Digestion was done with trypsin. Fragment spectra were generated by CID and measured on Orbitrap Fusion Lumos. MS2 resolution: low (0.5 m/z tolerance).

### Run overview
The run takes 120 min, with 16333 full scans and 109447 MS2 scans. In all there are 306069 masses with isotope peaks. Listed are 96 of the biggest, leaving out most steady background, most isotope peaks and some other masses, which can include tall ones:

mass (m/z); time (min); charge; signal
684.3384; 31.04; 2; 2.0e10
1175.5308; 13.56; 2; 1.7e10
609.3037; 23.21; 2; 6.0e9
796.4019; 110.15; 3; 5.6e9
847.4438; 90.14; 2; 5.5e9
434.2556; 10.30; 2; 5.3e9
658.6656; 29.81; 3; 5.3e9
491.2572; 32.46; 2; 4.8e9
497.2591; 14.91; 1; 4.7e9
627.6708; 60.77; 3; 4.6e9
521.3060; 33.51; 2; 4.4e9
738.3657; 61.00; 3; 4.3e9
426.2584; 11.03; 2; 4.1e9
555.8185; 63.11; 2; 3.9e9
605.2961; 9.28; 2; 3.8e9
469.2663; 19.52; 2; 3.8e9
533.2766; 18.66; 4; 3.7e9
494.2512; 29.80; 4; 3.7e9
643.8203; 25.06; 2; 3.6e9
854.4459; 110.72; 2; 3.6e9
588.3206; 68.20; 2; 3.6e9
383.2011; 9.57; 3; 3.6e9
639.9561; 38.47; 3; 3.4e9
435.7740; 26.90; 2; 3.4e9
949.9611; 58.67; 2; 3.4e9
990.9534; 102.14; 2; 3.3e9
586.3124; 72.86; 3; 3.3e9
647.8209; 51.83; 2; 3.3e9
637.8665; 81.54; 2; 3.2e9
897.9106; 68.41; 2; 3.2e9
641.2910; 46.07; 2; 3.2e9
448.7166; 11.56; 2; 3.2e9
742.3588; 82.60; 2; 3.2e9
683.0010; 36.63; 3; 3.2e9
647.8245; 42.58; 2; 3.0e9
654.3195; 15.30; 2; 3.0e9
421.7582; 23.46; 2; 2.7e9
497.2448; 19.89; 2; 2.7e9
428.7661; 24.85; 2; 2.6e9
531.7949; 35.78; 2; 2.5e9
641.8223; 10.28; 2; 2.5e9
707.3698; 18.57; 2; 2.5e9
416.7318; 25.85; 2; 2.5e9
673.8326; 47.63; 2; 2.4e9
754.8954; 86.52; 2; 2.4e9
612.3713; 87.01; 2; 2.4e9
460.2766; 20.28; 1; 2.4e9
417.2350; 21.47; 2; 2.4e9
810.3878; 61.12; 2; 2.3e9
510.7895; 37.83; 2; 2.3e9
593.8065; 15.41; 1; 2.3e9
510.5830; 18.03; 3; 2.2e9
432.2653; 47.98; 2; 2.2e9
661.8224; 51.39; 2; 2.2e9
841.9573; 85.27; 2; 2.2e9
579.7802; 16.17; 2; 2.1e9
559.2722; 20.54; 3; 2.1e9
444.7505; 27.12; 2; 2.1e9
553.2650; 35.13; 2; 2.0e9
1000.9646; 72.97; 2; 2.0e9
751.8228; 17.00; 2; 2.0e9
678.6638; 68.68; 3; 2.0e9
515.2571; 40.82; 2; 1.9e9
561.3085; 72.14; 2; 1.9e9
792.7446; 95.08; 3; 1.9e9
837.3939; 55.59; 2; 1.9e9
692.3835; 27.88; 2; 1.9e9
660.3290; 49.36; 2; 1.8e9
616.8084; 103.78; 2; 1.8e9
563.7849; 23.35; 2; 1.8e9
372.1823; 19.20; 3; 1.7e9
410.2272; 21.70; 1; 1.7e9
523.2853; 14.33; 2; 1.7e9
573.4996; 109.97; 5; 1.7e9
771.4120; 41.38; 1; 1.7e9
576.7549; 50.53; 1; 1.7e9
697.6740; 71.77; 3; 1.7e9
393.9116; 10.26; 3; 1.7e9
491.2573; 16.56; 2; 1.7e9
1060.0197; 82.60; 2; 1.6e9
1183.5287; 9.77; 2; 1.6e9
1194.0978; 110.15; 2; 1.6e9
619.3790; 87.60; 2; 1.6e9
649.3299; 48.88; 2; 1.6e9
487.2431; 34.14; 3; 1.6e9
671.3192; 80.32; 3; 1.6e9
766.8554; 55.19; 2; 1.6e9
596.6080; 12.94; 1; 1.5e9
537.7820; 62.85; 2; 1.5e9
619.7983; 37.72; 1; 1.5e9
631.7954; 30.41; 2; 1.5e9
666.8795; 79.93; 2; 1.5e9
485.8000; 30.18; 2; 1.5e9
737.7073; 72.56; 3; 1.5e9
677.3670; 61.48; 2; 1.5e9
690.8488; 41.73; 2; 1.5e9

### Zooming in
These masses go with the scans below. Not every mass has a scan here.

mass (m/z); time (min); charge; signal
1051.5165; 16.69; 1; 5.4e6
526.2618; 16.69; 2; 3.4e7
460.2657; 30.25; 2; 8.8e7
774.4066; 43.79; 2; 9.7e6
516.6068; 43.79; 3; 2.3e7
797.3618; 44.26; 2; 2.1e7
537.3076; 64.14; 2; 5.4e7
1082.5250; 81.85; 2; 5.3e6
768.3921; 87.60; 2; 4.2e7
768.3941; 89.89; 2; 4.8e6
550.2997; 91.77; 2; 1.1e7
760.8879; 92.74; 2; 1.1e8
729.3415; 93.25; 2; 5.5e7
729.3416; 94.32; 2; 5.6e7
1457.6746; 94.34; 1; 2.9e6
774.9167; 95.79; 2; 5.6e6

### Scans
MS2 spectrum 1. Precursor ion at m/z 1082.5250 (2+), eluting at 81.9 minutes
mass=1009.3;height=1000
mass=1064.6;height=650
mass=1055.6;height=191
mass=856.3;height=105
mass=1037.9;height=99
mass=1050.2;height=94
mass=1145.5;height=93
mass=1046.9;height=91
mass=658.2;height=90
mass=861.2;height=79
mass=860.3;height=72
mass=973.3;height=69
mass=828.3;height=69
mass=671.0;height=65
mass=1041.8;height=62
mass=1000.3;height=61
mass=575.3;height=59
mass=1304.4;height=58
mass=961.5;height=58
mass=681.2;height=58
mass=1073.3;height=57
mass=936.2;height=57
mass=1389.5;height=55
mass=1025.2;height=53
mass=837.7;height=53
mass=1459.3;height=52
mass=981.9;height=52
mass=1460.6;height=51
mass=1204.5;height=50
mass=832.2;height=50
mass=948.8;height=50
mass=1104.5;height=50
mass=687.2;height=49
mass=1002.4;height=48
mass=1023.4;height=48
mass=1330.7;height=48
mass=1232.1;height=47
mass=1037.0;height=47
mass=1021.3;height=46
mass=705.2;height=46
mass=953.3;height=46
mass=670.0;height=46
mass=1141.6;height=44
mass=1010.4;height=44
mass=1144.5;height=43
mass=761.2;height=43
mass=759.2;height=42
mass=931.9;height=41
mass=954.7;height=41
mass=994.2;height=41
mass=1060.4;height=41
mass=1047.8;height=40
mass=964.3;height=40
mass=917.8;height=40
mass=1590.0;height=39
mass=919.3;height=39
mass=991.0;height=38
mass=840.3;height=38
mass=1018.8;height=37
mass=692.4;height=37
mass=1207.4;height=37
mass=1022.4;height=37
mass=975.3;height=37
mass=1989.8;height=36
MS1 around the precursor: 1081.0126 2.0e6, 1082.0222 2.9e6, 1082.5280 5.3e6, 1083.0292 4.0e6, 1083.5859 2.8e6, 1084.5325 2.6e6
Potential peptides: {"LQM[Oxidation]GGSDQ[Deamidated]WGNITTGAELIR": "speculative", "LQM[Oxidation]GGSDQWGNITTGAELIR selected as M+1": "speculative"}
Peaks accounted for (top candidate):
y6 658.2
b7-H2O 687.2
b7 705.2
y7 759.2
y8 860.3
y9 973.3
b9-H2O 1002.4
b10-NH3 1060.4
precursor-H2O^2 1073.3
y11 1144.5
b12 1304.4
y12 1330.7
b19 1989.8

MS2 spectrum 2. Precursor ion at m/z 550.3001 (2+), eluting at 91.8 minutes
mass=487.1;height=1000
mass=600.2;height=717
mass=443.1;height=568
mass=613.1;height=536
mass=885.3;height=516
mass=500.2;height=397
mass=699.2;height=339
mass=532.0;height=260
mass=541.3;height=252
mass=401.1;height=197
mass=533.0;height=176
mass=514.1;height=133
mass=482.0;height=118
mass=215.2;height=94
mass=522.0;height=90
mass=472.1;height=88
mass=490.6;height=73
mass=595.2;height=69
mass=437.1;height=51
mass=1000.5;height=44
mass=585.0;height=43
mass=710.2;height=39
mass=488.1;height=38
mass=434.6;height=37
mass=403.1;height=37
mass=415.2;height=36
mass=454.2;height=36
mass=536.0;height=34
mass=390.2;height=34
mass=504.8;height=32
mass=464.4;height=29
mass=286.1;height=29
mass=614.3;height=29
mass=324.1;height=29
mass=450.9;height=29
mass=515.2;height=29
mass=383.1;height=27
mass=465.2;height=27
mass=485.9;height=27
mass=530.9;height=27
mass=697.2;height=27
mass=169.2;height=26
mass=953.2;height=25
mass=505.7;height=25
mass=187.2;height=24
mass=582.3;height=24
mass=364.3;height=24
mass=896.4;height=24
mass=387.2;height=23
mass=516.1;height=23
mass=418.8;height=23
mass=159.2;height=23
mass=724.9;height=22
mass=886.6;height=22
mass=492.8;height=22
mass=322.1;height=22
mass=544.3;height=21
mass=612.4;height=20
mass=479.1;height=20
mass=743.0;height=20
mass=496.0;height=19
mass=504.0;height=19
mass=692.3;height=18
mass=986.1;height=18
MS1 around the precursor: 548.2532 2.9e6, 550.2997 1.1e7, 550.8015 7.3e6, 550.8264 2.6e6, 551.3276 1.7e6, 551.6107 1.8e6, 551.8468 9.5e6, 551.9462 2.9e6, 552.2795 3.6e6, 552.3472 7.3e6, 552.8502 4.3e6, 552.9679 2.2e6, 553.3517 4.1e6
Potential peptides: {"VDWVIPWGK": "firm"}
Peaks accounted for:
b2 215.2
b3-H2O 383.1
y3 390.2
b3 401.1
y7^2 443.1
a4 472.1
b4-H2O 482.0
y4 487.1
y4+i 488.1
b4 500.2
precursor-H2O^2 541.3
b5-H2O 595.2
y5 600.2
b5 613.1
b5+i 614.3
b6-H2O 692.3
y6 699.2
b6 710.2
y7 885.3
b7 896.4
b8 953.2
y8 1000.5

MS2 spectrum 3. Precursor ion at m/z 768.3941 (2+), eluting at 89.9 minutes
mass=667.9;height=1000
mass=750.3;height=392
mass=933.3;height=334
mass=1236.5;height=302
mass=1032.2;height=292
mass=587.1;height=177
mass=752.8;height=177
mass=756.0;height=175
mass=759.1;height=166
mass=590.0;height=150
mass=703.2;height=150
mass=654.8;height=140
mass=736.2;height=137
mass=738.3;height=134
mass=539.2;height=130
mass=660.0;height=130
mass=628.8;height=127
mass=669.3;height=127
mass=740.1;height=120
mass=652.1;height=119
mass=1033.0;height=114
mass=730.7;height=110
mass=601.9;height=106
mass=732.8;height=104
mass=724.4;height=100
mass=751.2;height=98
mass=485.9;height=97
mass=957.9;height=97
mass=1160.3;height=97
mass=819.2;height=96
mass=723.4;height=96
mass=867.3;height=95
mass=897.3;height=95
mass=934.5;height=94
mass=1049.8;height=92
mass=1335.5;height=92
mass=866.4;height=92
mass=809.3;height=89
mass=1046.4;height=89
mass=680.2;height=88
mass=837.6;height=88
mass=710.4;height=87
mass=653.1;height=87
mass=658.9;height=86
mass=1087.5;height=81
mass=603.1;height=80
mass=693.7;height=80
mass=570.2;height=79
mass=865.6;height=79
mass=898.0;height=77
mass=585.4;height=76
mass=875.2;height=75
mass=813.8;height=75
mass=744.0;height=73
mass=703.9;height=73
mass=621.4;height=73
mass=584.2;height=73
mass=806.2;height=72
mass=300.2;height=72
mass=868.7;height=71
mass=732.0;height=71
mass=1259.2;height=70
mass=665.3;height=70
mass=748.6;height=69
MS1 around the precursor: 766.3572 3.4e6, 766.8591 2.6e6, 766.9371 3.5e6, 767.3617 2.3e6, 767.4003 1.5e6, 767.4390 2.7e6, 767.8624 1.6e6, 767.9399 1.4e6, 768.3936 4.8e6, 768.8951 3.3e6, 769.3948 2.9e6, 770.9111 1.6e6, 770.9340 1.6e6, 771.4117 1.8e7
Potential peptides: {"TVVGM[Oxidation]VNGMLEELK": "good"}
Peaks accounted for:
b3 300.2
b6-H2O 585.4
y12^2 667.9
precursor-H2O^2 759.1
y7 819.2
y8 933.3
y9 1032.2
y11 1236.5
y12 1335.5

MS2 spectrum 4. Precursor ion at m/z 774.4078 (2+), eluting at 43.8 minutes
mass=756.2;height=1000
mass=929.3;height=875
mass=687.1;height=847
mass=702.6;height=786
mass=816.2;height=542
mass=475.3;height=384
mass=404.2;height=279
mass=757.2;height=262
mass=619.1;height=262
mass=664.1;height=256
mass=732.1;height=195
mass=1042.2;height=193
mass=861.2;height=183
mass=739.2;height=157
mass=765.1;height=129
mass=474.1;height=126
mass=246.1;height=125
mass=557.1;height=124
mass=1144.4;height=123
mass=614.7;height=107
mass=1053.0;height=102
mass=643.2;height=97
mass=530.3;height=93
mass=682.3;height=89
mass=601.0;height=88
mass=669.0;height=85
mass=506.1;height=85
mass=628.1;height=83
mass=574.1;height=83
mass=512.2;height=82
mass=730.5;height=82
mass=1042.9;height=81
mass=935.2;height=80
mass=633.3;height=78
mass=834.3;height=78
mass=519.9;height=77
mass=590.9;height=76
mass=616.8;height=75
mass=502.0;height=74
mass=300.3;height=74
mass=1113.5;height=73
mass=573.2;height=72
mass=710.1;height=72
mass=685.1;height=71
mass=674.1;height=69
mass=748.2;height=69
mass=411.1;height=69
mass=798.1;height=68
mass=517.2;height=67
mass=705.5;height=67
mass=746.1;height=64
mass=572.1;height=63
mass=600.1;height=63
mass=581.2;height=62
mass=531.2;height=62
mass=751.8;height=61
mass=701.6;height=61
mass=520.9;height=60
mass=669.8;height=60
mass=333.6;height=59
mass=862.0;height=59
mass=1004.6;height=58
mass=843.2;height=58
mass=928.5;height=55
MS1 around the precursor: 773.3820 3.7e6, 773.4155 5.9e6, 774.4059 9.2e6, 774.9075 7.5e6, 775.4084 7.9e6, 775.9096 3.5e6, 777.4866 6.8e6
Potential peptides: {"GYVDAIIEPADTRK": "firm"}
Peaks accounted for:
y3 404.2
y4-NH3 502.0
b5 506.1
y10^2 557.1
y5-H2O 572.1
b6-H2O 601.0
y11^2 614.7
b6 619.1
y12^2 664.1
y6 687.1
b7 732.1
precursor-H2O^2 765.1
y7-H2O 798.1
y7 816.2
b8-H2O 843.2
b8 861.2
b8+i 862.0
y8 929.3
y10 1113.5
b11 1144.4

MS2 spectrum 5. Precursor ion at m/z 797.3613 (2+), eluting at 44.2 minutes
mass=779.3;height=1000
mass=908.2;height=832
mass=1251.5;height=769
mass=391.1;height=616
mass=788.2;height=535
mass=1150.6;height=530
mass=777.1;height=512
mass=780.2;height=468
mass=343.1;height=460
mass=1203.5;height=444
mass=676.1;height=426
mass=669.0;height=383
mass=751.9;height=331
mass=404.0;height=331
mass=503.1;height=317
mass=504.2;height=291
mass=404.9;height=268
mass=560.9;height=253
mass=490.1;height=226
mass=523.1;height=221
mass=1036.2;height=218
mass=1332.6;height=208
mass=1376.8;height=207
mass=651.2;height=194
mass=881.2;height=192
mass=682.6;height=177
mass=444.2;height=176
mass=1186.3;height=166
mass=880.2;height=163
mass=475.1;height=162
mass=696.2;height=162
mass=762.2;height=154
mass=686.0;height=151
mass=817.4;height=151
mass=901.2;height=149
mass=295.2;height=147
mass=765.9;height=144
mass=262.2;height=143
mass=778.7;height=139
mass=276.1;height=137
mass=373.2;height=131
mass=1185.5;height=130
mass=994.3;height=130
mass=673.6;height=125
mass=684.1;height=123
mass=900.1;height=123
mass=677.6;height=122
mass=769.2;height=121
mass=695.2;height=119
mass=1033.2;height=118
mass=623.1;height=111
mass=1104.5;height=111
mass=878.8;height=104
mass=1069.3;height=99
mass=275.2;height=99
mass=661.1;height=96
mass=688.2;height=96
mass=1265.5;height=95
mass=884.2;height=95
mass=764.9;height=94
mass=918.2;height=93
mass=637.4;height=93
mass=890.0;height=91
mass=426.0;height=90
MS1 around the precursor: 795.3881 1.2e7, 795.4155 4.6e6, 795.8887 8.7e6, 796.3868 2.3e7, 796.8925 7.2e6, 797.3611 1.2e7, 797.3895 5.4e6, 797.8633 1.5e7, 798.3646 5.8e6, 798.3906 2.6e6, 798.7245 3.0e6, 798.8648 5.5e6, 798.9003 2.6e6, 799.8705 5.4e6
Potential peptides: {"NDITNQMTDAVESR": "firm"}
Peaks accounted for:
y2 262.2
b3 343.1
y3-H2O 373.2
y3 391.1
b4-H2O 426.0
b4 444.2
y4 490.1
y6 676.1
b6 686.0
y7 777.1
precursor-H2O^2 788.2
b7 817.4
y8 908.2
b8 918.2
b9 1033.2
y9 1036.2
b10 1104.5
y10 1150.6
b11-H2O 1185.5
b11 1203.5
y11 1251.5
b12 1332.6

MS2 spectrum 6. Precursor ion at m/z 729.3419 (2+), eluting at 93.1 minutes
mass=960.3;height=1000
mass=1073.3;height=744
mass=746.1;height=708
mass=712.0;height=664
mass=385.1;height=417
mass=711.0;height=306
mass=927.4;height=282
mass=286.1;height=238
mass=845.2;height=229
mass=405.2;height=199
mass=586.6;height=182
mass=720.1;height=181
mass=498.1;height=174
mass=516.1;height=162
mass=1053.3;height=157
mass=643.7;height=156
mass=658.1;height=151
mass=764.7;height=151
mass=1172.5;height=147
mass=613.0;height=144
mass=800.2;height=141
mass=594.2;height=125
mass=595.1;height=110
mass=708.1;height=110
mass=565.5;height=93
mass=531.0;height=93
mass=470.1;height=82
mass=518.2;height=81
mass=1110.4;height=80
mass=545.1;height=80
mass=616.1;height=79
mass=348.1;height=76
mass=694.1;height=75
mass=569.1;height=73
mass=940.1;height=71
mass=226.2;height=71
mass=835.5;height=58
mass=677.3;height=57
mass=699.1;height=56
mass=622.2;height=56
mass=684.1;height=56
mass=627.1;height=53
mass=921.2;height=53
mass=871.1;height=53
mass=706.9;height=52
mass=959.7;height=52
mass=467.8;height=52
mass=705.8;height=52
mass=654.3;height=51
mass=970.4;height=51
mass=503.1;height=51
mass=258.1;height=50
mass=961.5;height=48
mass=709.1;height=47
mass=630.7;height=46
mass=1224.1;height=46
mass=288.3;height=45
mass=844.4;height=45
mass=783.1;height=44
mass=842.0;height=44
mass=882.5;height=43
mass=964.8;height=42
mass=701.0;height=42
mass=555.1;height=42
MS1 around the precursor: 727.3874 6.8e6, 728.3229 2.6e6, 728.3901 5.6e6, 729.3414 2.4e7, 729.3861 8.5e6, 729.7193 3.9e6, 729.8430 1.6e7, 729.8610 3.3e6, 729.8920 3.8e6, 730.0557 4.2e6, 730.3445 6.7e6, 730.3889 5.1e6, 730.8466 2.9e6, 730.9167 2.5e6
Potential peptides: {"GC[Nethylmaleimide]VLDVC[Nethylmaleimide]LGGGSK": "firm"}
Peaks accounted for:
a2 258.1
b2 286.1
y4 348.1
b3 385.1
y5 405.2
a4 470.1
b4 498.1
y6 518.2
y11^2 586.6
b5 613.0
b6-H2O 694.1
b6 712.0
precursor-H2O^2 720.1
y7 746.1
y8 845.2
b7 940.1
y9 960.3
y9+i 961.5
b8 1053.3
y10 1073.3
b9 1110.4
y11 1172.5

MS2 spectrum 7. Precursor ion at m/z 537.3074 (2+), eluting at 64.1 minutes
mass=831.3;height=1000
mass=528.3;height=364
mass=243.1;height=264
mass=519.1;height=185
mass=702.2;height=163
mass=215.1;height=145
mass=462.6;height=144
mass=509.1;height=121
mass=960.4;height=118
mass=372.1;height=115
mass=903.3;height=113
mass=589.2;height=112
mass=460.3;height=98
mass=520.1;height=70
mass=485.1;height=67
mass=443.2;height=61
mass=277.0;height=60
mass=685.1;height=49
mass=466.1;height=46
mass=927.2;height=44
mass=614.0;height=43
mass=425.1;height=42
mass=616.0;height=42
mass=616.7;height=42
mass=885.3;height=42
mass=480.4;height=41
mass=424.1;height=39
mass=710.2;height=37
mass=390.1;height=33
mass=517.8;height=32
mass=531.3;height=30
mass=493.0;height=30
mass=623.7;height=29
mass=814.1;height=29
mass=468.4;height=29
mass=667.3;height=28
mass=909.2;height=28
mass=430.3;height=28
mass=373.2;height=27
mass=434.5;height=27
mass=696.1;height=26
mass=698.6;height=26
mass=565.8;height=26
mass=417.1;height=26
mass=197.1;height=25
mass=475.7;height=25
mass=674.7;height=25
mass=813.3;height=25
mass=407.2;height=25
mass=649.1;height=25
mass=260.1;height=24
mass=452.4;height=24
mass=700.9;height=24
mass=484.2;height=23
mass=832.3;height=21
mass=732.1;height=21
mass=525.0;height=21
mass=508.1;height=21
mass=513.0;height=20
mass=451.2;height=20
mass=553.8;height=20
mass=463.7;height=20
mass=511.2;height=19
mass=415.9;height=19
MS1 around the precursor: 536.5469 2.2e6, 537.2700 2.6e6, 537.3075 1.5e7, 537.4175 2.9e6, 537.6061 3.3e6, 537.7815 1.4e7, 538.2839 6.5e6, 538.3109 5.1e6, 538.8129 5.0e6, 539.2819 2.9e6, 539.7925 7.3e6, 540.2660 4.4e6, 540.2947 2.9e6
Potential peptides: {"IEELESILK": "firm"}
Peaks accounted for:
a2 215.1
b2 or y2-NH3 243.1
y2 260.1
b3 372.1
y3 373.2
y4-NH3 443.2
y4 460.3
b4 485.1
precursor-H2O^2 528.3
y5 589.2
y6 702.2
y7-H2O 813.3
y7 831.3
y7+i 832.3
y8 960.4

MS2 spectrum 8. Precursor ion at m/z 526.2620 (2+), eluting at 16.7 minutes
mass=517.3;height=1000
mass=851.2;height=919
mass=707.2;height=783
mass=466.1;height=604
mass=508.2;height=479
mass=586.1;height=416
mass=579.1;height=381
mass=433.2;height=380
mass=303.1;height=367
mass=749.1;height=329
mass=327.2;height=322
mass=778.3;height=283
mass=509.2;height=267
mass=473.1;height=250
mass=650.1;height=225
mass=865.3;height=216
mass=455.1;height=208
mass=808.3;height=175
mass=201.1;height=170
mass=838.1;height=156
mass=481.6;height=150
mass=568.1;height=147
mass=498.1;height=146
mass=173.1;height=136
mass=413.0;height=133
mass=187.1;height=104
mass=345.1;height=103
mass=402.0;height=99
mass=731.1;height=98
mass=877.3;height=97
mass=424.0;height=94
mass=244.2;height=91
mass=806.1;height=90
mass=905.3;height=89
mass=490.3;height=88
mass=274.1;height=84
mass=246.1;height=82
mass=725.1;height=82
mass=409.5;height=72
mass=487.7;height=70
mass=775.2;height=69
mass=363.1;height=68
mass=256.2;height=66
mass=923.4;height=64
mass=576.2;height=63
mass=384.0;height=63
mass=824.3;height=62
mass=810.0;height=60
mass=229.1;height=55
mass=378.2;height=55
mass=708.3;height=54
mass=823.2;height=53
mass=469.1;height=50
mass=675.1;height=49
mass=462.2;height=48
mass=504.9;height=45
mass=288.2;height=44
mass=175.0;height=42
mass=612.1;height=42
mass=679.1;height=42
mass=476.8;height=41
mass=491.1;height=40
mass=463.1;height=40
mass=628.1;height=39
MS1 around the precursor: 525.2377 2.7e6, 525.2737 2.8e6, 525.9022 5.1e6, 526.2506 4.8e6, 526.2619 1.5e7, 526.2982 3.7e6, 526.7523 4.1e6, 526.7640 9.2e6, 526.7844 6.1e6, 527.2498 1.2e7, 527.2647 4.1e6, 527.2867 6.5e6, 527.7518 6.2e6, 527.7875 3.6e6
Potential peptides: {"DASAGALYGAR": "firm"}
Peaks accounted for:
y1 175.0
b2 187.1
y2-NH3 229.1
y2 246.1
b3 274.1
y3 303.1
b4 345.1
b5-H2O 384.0
b5 402.0
y9^2 433.2
b6-H2O 455.1
y4 466.1
b6 473.1
precursor-H2O^2 517.3
b7-H2O 568.1
y5 579.1
b7 586.1
y6 650.1
y7 707.2
y7+i 708.3
b8-H2O 731.1
b8 749.1
y8 778.3
b9 806.1
y9 865.3
b10 877.3

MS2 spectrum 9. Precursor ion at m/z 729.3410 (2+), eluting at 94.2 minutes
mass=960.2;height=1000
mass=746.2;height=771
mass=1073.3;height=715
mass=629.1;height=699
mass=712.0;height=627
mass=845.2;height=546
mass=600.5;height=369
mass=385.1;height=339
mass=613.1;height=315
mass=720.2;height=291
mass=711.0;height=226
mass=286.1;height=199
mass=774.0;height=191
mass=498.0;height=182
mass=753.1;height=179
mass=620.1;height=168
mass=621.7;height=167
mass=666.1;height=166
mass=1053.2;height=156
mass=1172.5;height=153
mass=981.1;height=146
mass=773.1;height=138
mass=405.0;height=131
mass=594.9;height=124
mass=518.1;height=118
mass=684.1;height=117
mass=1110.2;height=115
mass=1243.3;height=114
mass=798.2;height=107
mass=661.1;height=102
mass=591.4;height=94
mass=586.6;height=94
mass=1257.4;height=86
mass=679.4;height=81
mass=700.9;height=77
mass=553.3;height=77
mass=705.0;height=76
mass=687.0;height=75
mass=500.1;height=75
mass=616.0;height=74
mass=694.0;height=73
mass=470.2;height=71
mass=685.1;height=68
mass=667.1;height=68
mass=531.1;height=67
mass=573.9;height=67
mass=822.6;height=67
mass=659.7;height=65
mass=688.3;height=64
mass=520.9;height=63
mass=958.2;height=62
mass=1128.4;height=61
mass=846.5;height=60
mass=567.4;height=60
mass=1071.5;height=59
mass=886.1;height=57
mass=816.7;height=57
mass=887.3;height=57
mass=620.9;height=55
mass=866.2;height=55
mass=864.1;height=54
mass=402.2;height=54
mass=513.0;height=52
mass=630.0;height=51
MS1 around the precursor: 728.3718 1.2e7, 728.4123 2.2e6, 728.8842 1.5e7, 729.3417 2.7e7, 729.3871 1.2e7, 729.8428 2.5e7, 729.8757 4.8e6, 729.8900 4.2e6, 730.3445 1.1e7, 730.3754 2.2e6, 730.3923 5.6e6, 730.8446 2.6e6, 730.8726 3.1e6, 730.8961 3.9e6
Same precursor as scan 6. Recurring here: that scan's y5, y6, y7, y8, y9, y10, y11 and y11^2.
Potential peptides: {"GC[Nethylmaleimide]VLDVC[Nethylmaleimide]LGGGSK": "firm"}
Peaks accounted for:
b2 286.1
b3 385.1
y5 405.0
a4 470.2
b4 498.0
y6-H2O 500.1
y6 518.1
y11^2 586.6
b5 613.1
y12^2 700.9
precursor-H2O^2 720.2
y7 746.2
y8 845.2
y9 960.2
b8 1053.2
y10 1073.3
b9 1110.2
y11 1172.5

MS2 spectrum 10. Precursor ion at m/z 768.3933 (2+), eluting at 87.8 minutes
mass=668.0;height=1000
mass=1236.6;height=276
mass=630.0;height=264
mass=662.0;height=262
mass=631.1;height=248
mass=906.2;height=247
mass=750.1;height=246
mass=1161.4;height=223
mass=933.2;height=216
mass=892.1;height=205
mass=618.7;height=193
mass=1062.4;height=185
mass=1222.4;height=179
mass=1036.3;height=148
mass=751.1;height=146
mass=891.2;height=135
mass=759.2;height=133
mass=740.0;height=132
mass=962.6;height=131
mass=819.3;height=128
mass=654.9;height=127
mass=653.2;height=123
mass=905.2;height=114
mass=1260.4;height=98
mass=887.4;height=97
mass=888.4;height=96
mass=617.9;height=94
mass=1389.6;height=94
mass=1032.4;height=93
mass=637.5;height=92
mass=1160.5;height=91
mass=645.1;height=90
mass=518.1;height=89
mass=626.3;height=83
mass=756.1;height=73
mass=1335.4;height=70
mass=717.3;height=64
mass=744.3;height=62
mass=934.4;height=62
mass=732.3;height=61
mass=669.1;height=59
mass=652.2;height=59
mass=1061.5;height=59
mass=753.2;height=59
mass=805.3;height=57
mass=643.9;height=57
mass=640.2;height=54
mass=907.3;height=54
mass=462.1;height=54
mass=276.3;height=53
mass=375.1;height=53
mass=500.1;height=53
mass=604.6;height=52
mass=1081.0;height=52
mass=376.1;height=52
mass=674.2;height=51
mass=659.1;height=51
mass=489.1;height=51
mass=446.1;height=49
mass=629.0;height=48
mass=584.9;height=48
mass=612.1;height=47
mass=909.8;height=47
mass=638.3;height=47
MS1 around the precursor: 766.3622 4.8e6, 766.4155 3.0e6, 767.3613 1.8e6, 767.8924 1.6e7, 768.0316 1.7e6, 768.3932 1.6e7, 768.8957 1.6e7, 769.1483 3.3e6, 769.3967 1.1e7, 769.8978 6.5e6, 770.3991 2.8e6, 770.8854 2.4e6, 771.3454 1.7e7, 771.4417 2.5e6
The same precursor as scan 3, but 2 min earlier. The peaks in common include that scan's y7, y8, y9, y11, y12 and y12^2.
Potential peptides: {"TVVGM[Oxidation]VNGMLEELK": "firm"}
Peaks accounted for:
y4-H2O 500.1
y4 518.1
y11^2 618.7
y12^2 668.0
b7 717.3
y6-H2O 744.3
b8-H2O 756.1
precursor-H2O^2 759.2
y7 819.3
b9-H2O 887.4
b9 905.2
y8 933.2
y9 1032.4
y10-H2O 1161.4
y11 1236.6
y12 1335.4
b13 1389.6

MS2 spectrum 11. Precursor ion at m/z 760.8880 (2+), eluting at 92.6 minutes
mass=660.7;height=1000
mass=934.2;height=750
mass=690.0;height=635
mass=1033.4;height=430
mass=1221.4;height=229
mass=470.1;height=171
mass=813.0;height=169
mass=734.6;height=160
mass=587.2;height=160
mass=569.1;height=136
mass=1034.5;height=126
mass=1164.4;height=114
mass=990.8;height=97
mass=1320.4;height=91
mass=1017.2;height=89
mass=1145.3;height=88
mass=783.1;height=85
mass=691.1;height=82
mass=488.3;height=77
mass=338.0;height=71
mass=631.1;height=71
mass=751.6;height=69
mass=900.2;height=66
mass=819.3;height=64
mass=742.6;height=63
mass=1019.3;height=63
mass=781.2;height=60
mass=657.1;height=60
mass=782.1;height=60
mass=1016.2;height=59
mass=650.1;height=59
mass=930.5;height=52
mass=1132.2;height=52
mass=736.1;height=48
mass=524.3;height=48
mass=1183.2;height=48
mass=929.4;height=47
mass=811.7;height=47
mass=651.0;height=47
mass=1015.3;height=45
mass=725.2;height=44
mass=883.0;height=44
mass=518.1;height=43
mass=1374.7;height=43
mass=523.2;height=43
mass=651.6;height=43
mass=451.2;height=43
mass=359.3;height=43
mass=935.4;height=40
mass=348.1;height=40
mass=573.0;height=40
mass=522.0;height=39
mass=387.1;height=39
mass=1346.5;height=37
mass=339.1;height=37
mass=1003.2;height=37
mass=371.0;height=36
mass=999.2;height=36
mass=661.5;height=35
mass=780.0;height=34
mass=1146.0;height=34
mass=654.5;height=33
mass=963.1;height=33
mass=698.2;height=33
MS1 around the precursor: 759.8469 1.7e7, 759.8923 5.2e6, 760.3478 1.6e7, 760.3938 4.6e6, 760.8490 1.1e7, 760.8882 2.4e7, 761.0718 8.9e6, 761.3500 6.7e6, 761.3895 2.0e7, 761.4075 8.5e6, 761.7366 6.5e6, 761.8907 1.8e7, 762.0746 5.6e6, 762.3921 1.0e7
Against scan 10, the neutral mass is about 15.01 Da lighter. Recurring here: that scan's y4 and y7. Moved by the same mass, divided by the ion's charge: scan 10's y11 to 1221.4, y12 to 1320.4, y12^2 to 660.7.
Potential peptides: {"TVVGMVN[Deamidated]GMLEELK": "firm"}
Peaks accounted for:
b5-H2O 470.1
y4 518.1
b6-H2O 569.1
b6 587.2
y12^2 660.7
y7 819.3
y8 934.2
y8+i 935.4
b10 1003.2
y9-H2O 1015.3
y9 1033.4
y9+i 1034.5
b11 1132.2
y10 1164.4
y11 1221.4
y12 1320.4
a13 1346.5

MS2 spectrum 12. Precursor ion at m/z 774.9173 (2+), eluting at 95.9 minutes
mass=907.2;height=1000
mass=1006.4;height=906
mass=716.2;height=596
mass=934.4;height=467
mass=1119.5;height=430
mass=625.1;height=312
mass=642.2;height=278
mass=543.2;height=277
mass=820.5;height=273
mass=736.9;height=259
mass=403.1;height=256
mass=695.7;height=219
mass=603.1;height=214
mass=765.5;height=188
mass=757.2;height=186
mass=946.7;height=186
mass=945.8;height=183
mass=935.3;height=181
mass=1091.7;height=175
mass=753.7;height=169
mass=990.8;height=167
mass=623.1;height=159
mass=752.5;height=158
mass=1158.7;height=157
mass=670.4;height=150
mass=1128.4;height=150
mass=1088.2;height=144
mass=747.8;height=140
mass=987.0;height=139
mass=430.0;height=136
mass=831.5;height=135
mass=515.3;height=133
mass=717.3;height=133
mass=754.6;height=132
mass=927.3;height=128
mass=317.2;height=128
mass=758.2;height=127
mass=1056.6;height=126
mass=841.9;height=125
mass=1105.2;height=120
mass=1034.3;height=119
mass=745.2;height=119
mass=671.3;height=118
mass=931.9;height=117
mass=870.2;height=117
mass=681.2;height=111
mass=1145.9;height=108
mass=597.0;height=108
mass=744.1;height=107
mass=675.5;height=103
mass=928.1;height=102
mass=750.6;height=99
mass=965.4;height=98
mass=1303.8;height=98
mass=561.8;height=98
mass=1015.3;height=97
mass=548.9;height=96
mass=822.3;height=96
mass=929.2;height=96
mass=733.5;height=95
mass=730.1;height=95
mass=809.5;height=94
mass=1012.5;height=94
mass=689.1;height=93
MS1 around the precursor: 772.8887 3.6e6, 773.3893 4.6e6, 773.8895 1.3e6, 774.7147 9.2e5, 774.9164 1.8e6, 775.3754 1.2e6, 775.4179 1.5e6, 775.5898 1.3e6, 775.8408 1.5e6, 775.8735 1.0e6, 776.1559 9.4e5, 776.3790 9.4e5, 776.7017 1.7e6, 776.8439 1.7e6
Potential peptides: {"MNALIVPNAAYIMK": "firm"}
Peaks accounted for:
b4 430.0
b5 543.2
y5 625.1
b6 642.2
y8 907.2
y9 1006.4
y10 1119.5

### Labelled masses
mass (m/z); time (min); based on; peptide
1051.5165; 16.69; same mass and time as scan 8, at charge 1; DASAGALYGAR
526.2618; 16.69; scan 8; DASAGALYGAR
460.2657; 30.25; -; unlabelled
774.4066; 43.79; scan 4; GYVDAIIEPADTRK
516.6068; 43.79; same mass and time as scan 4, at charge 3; GYVDAIIEPADTRK
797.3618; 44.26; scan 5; NDITNQMTDAVESR
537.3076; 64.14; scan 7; IEELESILK
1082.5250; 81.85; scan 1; LQM[Oxidation]GGSDQ[Deamidated]WGNITTGAELIR (only a guess)
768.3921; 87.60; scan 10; TVVGM[Oxidation]VNGMLEELK
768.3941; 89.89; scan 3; TVVGM[Oxidation]VNGMLEELK
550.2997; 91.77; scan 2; VDWVIPWGK
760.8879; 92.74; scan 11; TVVGMVN[Deamidated]GMLEELK
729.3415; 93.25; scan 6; GC[Nethylmaleimide]VLDVC[Nethylmaleimide]LGGGSK
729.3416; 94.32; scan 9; GC[Nethylmaleimide]VLDVC[Nethylmaleimide]LGGGSK
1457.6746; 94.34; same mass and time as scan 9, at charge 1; GC[Nethylmaleimide]VLDVC[Nethylmaleimide]LGGGSK
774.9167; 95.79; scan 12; MNALIVPNAAYIMK